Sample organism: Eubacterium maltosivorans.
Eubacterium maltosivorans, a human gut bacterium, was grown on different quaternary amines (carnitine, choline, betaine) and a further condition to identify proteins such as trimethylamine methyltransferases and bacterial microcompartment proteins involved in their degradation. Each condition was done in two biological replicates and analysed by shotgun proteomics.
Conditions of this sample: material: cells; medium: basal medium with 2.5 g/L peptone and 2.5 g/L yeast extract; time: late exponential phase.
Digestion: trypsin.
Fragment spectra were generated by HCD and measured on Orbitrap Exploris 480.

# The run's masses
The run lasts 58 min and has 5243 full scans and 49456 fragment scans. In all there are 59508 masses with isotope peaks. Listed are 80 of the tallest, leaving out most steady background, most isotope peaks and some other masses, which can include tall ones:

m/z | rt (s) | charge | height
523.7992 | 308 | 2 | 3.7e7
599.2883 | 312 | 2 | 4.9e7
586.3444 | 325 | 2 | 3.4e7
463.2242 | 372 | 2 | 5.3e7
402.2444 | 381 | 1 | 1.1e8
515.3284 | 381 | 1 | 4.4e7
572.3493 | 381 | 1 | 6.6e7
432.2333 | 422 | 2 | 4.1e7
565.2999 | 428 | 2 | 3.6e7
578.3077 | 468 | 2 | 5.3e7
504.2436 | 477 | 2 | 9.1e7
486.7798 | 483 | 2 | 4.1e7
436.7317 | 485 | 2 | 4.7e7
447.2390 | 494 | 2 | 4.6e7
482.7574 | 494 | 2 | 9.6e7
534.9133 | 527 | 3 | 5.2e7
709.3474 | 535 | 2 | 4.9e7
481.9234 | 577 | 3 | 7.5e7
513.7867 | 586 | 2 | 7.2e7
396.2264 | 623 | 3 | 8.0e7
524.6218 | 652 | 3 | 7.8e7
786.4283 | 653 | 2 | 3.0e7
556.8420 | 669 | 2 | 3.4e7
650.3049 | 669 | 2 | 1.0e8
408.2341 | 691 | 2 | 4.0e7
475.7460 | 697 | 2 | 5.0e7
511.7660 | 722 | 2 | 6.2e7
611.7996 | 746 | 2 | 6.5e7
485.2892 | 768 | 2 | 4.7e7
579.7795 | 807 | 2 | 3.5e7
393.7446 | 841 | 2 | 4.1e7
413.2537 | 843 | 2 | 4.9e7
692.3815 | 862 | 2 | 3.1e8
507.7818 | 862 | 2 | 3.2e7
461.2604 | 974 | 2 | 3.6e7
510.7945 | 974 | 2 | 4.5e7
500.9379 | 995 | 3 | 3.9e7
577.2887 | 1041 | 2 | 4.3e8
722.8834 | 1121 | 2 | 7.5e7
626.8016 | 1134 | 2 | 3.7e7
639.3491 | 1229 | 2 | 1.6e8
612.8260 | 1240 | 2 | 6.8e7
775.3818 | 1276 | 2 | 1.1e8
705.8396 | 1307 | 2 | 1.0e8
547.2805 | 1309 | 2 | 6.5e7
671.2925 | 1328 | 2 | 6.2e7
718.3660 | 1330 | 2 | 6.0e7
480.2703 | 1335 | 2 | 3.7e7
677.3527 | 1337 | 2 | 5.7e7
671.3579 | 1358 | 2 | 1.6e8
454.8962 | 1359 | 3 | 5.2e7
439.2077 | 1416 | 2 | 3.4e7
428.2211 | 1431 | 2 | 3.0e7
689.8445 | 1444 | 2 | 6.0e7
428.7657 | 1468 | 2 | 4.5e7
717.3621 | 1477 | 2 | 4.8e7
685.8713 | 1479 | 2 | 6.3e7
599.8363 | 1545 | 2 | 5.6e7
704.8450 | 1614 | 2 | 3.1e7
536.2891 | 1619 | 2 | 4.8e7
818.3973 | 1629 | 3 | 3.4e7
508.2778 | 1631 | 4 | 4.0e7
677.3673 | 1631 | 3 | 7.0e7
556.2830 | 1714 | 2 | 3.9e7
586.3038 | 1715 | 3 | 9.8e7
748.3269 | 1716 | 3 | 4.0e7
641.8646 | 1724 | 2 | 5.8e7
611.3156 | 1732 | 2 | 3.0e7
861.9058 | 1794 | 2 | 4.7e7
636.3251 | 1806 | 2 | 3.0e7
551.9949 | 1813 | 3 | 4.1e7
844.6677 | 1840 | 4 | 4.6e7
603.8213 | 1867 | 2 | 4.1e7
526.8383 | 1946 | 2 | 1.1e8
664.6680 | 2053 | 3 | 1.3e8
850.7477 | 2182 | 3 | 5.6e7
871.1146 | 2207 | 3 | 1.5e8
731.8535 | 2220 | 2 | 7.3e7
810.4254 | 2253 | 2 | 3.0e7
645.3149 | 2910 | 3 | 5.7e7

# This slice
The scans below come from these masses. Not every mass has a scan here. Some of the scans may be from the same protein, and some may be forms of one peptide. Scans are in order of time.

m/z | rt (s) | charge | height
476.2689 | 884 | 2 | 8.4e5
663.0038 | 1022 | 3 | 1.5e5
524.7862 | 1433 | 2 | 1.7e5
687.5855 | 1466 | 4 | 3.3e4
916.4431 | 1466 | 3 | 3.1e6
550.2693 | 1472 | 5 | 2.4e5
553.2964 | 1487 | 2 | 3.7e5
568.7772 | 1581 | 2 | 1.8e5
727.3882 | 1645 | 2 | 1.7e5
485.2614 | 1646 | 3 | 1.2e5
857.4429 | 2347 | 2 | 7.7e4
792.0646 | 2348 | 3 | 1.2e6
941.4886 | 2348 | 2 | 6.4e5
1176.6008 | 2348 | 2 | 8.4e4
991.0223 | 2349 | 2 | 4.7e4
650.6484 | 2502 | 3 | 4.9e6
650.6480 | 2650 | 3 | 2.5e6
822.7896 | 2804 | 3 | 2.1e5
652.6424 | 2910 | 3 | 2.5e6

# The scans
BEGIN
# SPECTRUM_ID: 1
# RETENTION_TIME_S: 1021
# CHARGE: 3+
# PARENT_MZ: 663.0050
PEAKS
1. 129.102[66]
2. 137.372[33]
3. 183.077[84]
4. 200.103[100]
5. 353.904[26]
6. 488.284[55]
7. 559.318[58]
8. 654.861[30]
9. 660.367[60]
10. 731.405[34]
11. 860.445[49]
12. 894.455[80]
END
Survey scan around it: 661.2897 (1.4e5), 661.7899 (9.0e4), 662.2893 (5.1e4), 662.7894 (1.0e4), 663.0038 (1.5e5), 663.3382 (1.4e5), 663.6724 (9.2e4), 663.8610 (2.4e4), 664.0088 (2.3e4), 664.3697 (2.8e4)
What it could be:
1. AQAELEEKEVEATAGGGAVK (0.90)
Source protein: Nucleoid-associated protein CPZ25_016895 (CPZ25_016895, A0A4P9CBA4)
What each peak is:
488.284: y6
559.318: y7
660.367: y8
731.405: y9
860.445: y10
894.455: y18 2+
200.103: b2
129.102: y1-H2O
183.077: b2-NH3

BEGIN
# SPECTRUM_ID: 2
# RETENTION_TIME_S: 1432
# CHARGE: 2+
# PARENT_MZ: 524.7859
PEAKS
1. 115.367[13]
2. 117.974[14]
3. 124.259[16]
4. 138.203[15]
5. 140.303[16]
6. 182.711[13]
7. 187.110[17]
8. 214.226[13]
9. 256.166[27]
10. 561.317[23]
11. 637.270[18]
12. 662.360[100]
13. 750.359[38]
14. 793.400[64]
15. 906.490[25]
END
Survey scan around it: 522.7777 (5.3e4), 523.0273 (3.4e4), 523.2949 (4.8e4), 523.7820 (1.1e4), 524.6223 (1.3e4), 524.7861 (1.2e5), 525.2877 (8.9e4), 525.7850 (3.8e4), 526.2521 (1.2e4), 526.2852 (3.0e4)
What it could be:
1. AALMTAAIMR (0.90)
Source protein: Dihydropteroate synthase (folP, A0A4P9C8Y3)
What each peak is:
561.317: y5
662.360: y6
793.400: y7
906.490: y8
256.166: b3

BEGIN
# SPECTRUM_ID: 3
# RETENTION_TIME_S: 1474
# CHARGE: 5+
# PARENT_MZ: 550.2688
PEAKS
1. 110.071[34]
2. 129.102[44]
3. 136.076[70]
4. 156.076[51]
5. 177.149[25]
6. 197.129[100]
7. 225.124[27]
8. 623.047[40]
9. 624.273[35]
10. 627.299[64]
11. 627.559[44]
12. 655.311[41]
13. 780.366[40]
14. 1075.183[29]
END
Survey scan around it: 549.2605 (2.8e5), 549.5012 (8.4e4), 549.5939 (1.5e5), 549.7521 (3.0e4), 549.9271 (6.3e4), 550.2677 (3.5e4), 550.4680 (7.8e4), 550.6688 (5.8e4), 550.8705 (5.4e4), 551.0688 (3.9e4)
What it could be:
1. ELDEAHILPHGGDQVNNKGVYGFTH (0.60)
Source protein: Glutamate decarboxylase (CPZ25_017700, A0A4P9CDW7), if the peptide is right
What each peak is:
156.076: y1
624.273: y5
780.366: y7
225.124: b2-H2O
110.071: imm(H)
136.076: imm(Y)

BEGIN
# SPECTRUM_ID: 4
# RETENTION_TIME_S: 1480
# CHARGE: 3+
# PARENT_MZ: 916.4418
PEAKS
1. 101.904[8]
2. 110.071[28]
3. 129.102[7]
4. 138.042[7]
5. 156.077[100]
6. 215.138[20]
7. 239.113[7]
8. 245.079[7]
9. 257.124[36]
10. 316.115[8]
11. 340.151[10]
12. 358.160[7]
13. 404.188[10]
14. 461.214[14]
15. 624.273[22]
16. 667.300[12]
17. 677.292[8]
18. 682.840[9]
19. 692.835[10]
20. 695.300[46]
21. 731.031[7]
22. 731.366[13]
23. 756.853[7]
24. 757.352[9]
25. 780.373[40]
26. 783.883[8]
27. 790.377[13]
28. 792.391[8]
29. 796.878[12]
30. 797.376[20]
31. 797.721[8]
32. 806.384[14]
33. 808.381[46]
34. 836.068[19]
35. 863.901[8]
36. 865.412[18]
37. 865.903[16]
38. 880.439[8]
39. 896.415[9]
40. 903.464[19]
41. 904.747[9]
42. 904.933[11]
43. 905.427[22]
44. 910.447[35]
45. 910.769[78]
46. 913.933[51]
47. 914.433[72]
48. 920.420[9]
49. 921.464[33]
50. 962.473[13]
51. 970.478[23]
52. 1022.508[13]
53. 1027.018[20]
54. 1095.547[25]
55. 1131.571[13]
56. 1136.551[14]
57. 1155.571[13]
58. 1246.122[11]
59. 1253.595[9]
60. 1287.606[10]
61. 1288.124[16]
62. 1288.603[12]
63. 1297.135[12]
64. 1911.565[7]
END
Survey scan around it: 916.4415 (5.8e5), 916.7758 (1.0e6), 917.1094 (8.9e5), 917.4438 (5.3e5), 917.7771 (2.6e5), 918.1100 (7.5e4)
What it could be:
1. ELDEAHILPHGGDQVNNKGVYGFTH (0.99)
Source protein: Glutamate decarboxylase (CPZ25_017700, A0A4P9CDW7)
What each peak is:
156.077: y1
257.124: y2
404.188: y3
461.214: y4
624.273: y5
780.373: y7
1022.508: y9
1136.551: y10
796.878: y15 2+
865.412: y16 2+
913.933: y17 2+
970.478: y18 2+
1027.018: y19 2+
1095.547: y20 2+
358.160: b3
695.300: b6
808.381: b7
921.464: b8
1155.571: b10
692.835: b13 2+
756.853: b14 2+
806.384: b15 2+
920.420: b17 2+
1246.122: b23 2+
239.113: y2-H2O
904.933: y17-H2O 2+
905.427: y17-NH3 2+
340.151: b3-H2O
677.292: b6-H2O
790.377: b7-H2O
903.464: b8-H2O
797.376: b15-H2O 2+
1287.606: b24-H2O 2+
1288.124: b24-NH3 2+
215.138: a2
667.300: a6
910.447: prec-H2O 3+
910.769: prec-NH3 3+
245.079: internal DE
316.115: internal DEA
110.071: imm(H)
757.352: b14 2+ M+1
914.433: y17 2+ M+1

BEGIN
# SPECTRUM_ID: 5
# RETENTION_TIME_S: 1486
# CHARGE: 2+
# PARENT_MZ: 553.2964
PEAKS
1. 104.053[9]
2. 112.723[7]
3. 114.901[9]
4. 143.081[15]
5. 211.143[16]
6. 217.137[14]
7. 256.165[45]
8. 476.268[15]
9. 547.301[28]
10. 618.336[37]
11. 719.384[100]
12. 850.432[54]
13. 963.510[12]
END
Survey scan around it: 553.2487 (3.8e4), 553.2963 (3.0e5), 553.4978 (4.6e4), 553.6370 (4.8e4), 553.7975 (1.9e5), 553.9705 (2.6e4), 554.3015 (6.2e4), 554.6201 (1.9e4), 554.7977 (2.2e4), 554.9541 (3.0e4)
Relative to scan 2, this peptide measures about 57.02 Da heavier. Shared peaks include that scan's b3. Moved by the same mass: that scan's y5 to 618.336 (y6 here), y6 to 719.384 (y7 here), y7 to 850.432 (y8 here), y8 to 963.510 (y9 here).
What it could be:
1. AALMTAAIMRG (0.99)
Source protein: Dihydropteroate synthase (folP, A0A4P9C8Y3)
What each peak is:
476.268: y4
547.301: y5
618.336: y6
719.384: y7
850.432: y8
963.510: y9
143.081: b2
256.165: b3
104.053: imm(M)

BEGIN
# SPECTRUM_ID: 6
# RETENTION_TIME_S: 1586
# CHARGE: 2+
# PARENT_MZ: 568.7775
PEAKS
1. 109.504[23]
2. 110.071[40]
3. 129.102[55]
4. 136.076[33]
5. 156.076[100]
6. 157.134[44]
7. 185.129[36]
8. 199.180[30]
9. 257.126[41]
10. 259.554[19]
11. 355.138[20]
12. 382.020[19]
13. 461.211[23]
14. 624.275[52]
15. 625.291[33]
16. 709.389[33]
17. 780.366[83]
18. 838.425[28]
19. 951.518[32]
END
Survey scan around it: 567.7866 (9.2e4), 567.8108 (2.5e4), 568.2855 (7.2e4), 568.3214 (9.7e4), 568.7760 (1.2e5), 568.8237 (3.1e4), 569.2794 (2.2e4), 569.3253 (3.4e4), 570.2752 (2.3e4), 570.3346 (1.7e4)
Relative to scan 4, this peptide measures about 1610.76 Da lighter. Shared peaks include scan 4's y1, y2, y4, y5 and y7.
What it could be:
1. NNKGVYGFTH (0.99)
Source protein: Glutamate decarboxylase (CPZ25_017700, A0A4P9CDW7)
What each peak is:
156.076: y1
257.126: y2
461.211: y4
624.275: y5
780.366: y7
110.071: imm(H)
136.076: imm(Y)

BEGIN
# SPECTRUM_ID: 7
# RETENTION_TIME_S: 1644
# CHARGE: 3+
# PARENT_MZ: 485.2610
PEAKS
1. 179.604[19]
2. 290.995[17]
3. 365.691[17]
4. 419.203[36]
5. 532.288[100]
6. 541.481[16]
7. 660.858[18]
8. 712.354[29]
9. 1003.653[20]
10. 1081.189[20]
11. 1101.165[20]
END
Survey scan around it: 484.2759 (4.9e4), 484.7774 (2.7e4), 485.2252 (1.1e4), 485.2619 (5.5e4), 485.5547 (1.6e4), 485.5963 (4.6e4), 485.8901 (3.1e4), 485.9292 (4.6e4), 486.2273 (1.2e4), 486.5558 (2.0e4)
What it could be:
1. RFDIPISVDTYK (0.90)
Source protein: Dihydropteroate synthase (folP, A0A4P9C8Y3)
What each peak is:
712.354: y6
419.203: b3
532.288: b4

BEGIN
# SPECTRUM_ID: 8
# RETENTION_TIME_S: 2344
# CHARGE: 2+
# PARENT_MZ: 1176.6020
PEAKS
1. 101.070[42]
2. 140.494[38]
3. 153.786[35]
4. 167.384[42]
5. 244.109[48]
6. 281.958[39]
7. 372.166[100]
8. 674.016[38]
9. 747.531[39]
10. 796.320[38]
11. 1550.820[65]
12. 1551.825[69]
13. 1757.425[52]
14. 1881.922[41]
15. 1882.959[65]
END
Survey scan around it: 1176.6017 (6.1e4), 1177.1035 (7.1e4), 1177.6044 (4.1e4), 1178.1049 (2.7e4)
What it could be:
1. GWQVPAYPLPENLQDDIIQR (0.60)
Source protein: Glutamate decarboxylase (CPZ25_017700, A0A4P9CDW7), if the peptide is right
What each peak is:
1550.820: y13
244.109: b2
372.166: b3
101.070: imm(Q)
1551.825: y13 M+1

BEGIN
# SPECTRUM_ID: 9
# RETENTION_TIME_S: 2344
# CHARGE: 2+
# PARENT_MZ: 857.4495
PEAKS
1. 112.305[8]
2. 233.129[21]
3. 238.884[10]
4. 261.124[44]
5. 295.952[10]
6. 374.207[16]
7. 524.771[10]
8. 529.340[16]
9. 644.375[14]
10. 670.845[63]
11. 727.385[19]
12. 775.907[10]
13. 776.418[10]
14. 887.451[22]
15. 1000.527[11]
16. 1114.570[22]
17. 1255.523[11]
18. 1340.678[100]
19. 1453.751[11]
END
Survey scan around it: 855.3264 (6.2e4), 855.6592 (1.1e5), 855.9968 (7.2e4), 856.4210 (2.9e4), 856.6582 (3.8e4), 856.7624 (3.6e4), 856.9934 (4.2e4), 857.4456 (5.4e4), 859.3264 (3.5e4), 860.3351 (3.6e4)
What it could be:
1. YPLPENLQDDIIQR (0.90)
Source protein: Glutamate decarboxylase (CPZ25_017700, A0A4P9CDW7)
What each peak is:
529.340: y4
644.375: y5
887.451: y7
1000.527: y8
1114.570: y9
1340.678: y11
670.845: y11 2+
1453.751: y12
727.385: y12 2+
775.907: y13 2+
261.124: b2
374.207: b3
233.129: a2

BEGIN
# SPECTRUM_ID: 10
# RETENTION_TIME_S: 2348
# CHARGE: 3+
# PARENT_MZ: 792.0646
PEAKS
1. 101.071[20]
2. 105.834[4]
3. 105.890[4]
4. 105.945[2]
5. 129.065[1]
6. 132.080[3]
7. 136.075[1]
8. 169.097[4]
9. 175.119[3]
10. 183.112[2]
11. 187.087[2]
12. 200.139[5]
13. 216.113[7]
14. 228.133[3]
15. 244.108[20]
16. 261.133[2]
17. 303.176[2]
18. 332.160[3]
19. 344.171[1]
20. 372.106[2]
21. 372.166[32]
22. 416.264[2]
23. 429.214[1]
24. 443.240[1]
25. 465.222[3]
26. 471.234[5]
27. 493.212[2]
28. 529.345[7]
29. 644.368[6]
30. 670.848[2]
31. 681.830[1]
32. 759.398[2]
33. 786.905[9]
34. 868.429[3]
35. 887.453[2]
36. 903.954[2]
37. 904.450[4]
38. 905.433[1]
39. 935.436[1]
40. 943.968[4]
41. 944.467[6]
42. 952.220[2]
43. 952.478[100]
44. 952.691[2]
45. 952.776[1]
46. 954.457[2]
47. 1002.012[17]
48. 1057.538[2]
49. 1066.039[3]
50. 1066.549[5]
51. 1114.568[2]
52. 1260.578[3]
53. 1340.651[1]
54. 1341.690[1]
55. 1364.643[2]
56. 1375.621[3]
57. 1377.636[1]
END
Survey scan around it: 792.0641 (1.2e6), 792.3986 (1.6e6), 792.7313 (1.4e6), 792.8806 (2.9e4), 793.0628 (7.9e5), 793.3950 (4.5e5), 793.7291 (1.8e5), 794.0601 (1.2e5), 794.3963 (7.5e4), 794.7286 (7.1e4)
Compared with scan 9, this peptide measures about 660.29 Da heavier. The two peak together, so the shorter may have broken off the longer in the ion source. The peaks in common include scan 9's y4, y5, y7 and y9.
What it could be:
1. GWQVPAYPLPENLQDDIIQR with a sodium ion in place of a proton (+21.982 Da); the site is not settled (0.90)
Source protein: Glutamate decarboxylase (CPZ25_017700, A0A4P9CDW7)
What each peak is:
175.119: y1
303.176: y2
416.264: y3
529.345: y4
644.368: y5
759.398: y6
887.453: y7
1114.568: y9
681.830: y11 2+
786.905: y13 2+
868.429: y14 2+
903.954: y15 2+
952.478: y16 2+
1002.012: y17 2+
1066.039: y18 2+
244.108: b2
372.166: b3
471.234: b4
943.968: y16-NH3 2+
1057.538: y18-NH3 2+
216.113: a2
344.171: a3
443.240: a4
169.097: internal PA
200.139: internal QV-CO
228.133: internal QV
332.160: internal PAY
429.214: internal PAYP
101.071: imm(Q)
136.075: imm(Y)
904.450: y15 2+ M+1
944.467: y16-NH3 2+ M+1
1066.549: y18 2+ M+1

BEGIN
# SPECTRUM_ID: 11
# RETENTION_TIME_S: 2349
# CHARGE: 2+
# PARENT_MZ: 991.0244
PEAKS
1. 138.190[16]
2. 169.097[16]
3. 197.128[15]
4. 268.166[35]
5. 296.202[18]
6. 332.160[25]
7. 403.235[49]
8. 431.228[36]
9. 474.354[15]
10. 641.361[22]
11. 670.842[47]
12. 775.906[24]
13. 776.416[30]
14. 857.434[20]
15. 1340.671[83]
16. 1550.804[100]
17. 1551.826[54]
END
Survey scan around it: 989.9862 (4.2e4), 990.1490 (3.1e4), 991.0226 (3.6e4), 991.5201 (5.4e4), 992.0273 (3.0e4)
Relative to scan 9, the neutral mass is about 267.15 Da heavier. Recurring here: scan 9's y11, y11 2+ and y13 2+. Moved by the same mass: that scan's b3 to 641.361 (b6 here).
What it could be:
1. VPAYPLPENLQDDIIQR (0.90)
Source protein: Glutamate decarboxylase (CPZ25_017700, A0A4P9CDW7)
What each peak is:
1340.671: y11
670.842: y11 2+
1550.804: y13
775.906: y13 2+
857.434: y14 2+
197.128: b2
268.166: b3
431.228: b4
641.361: b6
169.097: internal PA
332.160: internal PAY

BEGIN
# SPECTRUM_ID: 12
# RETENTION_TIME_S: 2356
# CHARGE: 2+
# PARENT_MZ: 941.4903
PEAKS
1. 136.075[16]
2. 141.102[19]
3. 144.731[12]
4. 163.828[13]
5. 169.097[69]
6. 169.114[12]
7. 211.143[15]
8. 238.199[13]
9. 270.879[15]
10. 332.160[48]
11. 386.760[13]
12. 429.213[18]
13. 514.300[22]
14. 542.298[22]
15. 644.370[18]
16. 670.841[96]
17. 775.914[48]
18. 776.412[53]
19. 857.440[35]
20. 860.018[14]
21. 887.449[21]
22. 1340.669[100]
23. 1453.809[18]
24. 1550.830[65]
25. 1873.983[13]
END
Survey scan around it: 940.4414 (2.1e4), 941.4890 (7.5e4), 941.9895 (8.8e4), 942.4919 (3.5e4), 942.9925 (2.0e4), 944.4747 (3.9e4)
Compared with scan 11, the neutral mass is about 99.07 Da lighter. The two peak together, so the shorter may have broken off the longer in the ion source. Shared peaks include that scan's y11, y11 2+, y13, y13 2+ and y14 2+. Moved by the same mass: that scan's b3 to 169.097 (b2 here), b4 to 332.160 (b3 here), b6 to 542.298 (b5 here).
What it could be:
1. PAYPLPENLQDDIIQR (0.90)
Source protein: Glutamate decarboxylase (CPZ25_017700, A0A4P9CDW7)
What each peak is:
644.370: y5
887.449: y7
1340.669: y11
670.841: y11 2+
1550.830: y13
775.914: y13 2+
857.440: y14 2+
169.097: b2
332.160: b3
429.213: b4
542.298: b5
141.102: a2
514.300: a5
211.143: internal PL
136.075: imm(Y)
776.412: y13 2+ M+1

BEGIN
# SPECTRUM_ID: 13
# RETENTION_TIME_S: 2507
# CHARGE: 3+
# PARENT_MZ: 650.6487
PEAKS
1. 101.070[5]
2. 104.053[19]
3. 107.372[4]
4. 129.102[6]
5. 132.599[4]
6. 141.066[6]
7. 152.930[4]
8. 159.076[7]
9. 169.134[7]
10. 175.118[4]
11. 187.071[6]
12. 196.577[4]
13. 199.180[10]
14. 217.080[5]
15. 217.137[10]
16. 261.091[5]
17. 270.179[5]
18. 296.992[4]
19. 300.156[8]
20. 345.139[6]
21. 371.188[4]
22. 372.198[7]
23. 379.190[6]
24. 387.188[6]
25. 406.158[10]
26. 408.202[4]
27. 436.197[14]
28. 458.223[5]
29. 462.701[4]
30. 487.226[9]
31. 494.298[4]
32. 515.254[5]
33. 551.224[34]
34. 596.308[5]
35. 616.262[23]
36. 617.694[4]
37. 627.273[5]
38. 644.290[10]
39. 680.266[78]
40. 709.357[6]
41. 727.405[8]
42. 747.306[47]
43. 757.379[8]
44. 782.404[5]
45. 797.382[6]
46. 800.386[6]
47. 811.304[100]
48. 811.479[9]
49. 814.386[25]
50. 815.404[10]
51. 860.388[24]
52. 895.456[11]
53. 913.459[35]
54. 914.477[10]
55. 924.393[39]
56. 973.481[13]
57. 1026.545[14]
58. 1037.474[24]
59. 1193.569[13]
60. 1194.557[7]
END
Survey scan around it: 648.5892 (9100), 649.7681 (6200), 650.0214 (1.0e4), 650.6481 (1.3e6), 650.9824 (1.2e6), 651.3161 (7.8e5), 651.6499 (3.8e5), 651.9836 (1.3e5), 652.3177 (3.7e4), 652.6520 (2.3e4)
What it could be:
1. ADLSEQLGVLLMEDM[+15.9949]NR (0.99)
Source protein: Glutamate decarboxylase (CPZ25_017700, A0A4P9CDW7)
What each peak is:
175.118: y1
436.197: y3
551.224: y4
680.266: y5
811.304: y6
406.158: y6 2+
924.393: y7
462.701: y7 2+
1037.474: y8
1193.569: y10
187.071: b2
300.156: b3
387.188: b4
644.290: b6
757.379: b7
814.386: b8
913.459: b9
1026.545: b10
372.198: y3-CH4SO
487.226: y4-CH4SO
747.306: y6-CH4SO
860.388: y7-CH4SO
973.481: y8-CH4SO
627.273: b6-NH3
895.456: b9-H2O
159.076: a2
217.080: internal SE
261.091: internal ME
270.179: internal LGV
345.139: internal SEQ
458.223: internal LSEQ
101.070: imm(Q)
104.053: imm(M)

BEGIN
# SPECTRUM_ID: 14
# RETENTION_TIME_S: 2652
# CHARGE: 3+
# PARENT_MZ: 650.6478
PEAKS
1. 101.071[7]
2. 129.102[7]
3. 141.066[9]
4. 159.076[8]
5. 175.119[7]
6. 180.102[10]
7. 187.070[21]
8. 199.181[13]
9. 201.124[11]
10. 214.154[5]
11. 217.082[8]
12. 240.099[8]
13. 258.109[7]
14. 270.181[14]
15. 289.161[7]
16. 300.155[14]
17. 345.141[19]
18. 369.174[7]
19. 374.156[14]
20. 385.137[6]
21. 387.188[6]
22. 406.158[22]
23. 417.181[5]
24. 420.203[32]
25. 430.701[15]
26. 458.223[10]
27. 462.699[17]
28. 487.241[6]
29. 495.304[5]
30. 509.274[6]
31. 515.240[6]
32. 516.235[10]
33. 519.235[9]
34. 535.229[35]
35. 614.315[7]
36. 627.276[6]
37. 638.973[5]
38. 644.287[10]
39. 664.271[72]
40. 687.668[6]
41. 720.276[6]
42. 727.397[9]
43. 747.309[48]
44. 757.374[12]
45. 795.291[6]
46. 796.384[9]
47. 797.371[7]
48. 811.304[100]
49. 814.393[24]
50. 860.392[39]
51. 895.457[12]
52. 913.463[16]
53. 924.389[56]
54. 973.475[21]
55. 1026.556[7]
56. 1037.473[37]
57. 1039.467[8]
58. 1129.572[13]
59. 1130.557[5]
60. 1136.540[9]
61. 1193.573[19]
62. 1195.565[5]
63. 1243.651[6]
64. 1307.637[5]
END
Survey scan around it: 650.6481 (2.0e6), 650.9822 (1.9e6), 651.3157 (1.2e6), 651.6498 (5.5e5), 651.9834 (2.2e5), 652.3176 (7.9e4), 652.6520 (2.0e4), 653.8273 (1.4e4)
Same precursor as scan 13, but 2 min later. A modification may sit on another residue here, which would move the fragments between the two sites. Shared peaks include that scan's b10, y1, y6, y6 2+, y7, y7 2+, y8 and y10.
What it could be:
1. ADLSEQLGVLLM[+15.9949]EDMNR (0.99)
Source protein: Glutamate decarboxylase (CPZ25_017700, A0A4P9CDW7)
What each peak is:
175.119: y1
289.161: y2
420.203: y3
535.229: y4
664.271: y5
811.304: y6
406.158: y6 2+
924.389: y7
462.699: y7 2+
1037.473: y8
519.235: y8 2+
1136.540: y9
1193.573: y10
187.070: b2
300.155: b3
387.188: b4
516.235: b5
644.287: b6
757.374: b7
814.393: b8
913.463: b9
1026.556: b10
747.309: y6-CH4SO
374.156: y6-CH4SO 2+
860.392: y7-CH4SO
430.701: y7-CH4SO 2+
973.475: y8-CH4SO
487.241: y8-CH4SO 2+
1129.572: y10-CH4SO
369.174: b4-H2O
796.384: b8-H2O
797.371: b8-NH3
895.457: b9-H2O
159.076: a2
201.124: internal LS
217.082: internal SE
240.099: internal EQ-H2O
258.109: internal EQ
270.181: internal LGV
345.141: internal SEQ
458.223: internal LSEQ
101.071: imm(Q)

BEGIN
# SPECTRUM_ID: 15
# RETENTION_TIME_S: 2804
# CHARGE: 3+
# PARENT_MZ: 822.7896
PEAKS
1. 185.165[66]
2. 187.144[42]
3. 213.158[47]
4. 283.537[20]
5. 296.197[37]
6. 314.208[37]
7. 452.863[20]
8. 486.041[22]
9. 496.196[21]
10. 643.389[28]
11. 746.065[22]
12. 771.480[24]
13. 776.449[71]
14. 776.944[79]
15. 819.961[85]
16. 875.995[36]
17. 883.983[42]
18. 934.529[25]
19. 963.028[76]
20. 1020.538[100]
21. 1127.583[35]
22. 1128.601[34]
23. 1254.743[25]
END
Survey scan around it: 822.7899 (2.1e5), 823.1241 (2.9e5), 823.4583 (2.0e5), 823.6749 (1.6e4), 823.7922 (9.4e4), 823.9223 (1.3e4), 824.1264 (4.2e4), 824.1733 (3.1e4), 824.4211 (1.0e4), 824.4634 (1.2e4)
What it could be:
1. LVTIDGTQSPAEVAEAIKVALGGAR (0.90)
Source protein: Adenylate kinase (adk, A0A4P9C836)
What each peak is:
643.389: y7
771.480: y8
1254.743: y13
776.449: y16 2+
819.961: y17 2+
883.983: y18 2+
934.529: y19 2+
963.028: y20 2+
1020.538: y21 2+
1127.583: y23 2+
213.158: b2
314.208: b3
296.197: b3-H2O
185.165: a2
776.944: y16 2+ M+1

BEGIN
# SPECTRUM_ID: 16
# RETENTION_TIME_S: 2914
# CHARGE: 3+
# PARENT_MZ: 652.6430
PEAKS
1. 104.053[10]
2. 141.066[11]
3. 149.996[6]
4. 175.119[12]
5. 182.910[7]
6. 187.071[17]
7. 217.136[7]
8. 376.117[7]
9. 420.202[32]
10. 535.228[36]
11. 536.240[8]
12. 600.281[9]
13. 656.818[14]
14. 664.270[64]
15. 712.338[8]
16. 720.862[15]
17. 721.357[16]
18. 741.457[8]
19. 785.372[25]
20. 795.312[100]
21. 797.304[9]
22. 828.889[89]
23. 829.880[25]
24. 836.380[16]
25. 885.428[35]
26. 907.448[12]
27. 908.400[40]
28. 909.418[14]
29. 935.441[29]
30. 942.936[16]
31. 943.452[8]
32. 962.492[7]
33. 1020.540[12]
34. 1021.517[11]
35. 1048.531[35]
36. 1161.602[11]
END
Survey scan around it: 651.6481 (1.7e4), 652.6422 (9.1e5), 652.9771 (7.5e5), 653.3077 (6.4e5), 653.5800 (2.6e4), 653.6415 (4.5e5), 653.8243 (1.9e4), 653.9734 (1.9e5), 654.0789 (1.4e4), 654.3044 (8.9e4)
What it could be: no confident match

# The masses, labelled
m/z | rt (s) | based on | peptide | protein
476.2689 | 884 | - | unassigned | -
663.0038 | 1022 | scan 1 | AQAELEEKEVEATAGGGAVK | Nucleoid-associated protein CPZ25_016895 (A0A4P9CBA4)
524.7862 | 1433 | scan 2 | AALMTAAIMR | folP
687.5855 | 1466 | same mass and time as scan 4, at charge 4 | ELDEAHILPHGGDQVNNKGVYGFTH | Glutamate decarboxylase (A0A4P9CDW7)
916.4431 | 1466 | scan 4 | ELDEAHILPHGGDQVNNKGVYGFTH | Glutamate decarboxylase (A0A4P9CDW7)
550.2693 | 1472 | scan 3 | ELDEAHILPHGGDQVNNKGVYGFTH (uncertain) | Glutamate decarboxylase (A0A4P9CDW7), if the peptide is right
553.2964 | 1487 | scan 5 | AALMTAAIMRG | folP
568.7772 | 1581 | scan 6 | NNKGVYGFTH | Glutamate decarboxylase (A0A4P9CDW7)
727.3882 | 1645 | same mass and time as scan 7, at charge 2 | RFDIPISVDTYK | folP
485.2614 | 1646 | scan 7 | RFDIPISVDTYK | folP
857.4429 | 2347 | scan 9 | YPLPENLQDDIIQR | Glutamate decarboxylase (A0A4P9CDW7)
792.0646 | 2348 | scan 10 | GWQVPAYPLPENLQDDIIQR with a sodium ion in place of a proton (+21.982 Da) (unlocalised) | Glutamate decarboxylase (A0A4P9CDW7)
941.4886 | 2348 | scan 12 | PAYPLPENLQDDIIQR | Glutamate decarboxylase (A0A4P9CDW7)
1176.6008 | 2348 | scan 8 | GWQVPAYPLPENLQDDIIQR (uncertain) | Glutamate decarboxylase (A0A4P9CDW7), if the peptide is right
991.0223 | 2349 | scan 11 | VPAYPLPENLQDDIIQR | Glutamate decarboxylase (A0A4P9CDW7)
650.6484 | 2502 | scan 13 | ADLSEQLGVLLMEDM[+15.9949]NR | Glutamate decarboxylase (A0A4P9CDW7)
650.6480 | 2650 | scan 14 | ADLSEQLGVLLM[+15.9949]EDMNR | Glutamate decarboxylase (A0A4P9CDW7)
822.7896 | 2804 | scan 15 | LVTIDGTQSPAEVAEAIKVALGGAR | adk
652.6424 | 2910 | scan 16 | unassigned | -

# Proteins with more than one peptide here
- Scans 2, 5 and 7: 3 peptides of Dihydropteroate synthase (folP, A0A4P9C8Y3). These scans cover residues 87-98 and 258-268 of its 268 residues.
- Scans 4, 6, 9, 10, 11, 12, 13 and 14: 7 peptides of Glutamate decarboxylase (CPZ25_017700, A0A4P9CDW7). These scans cover residues 404-423, 428-444 and 448-472 of its 472 residues. Scans 3 and 8 may belong here too.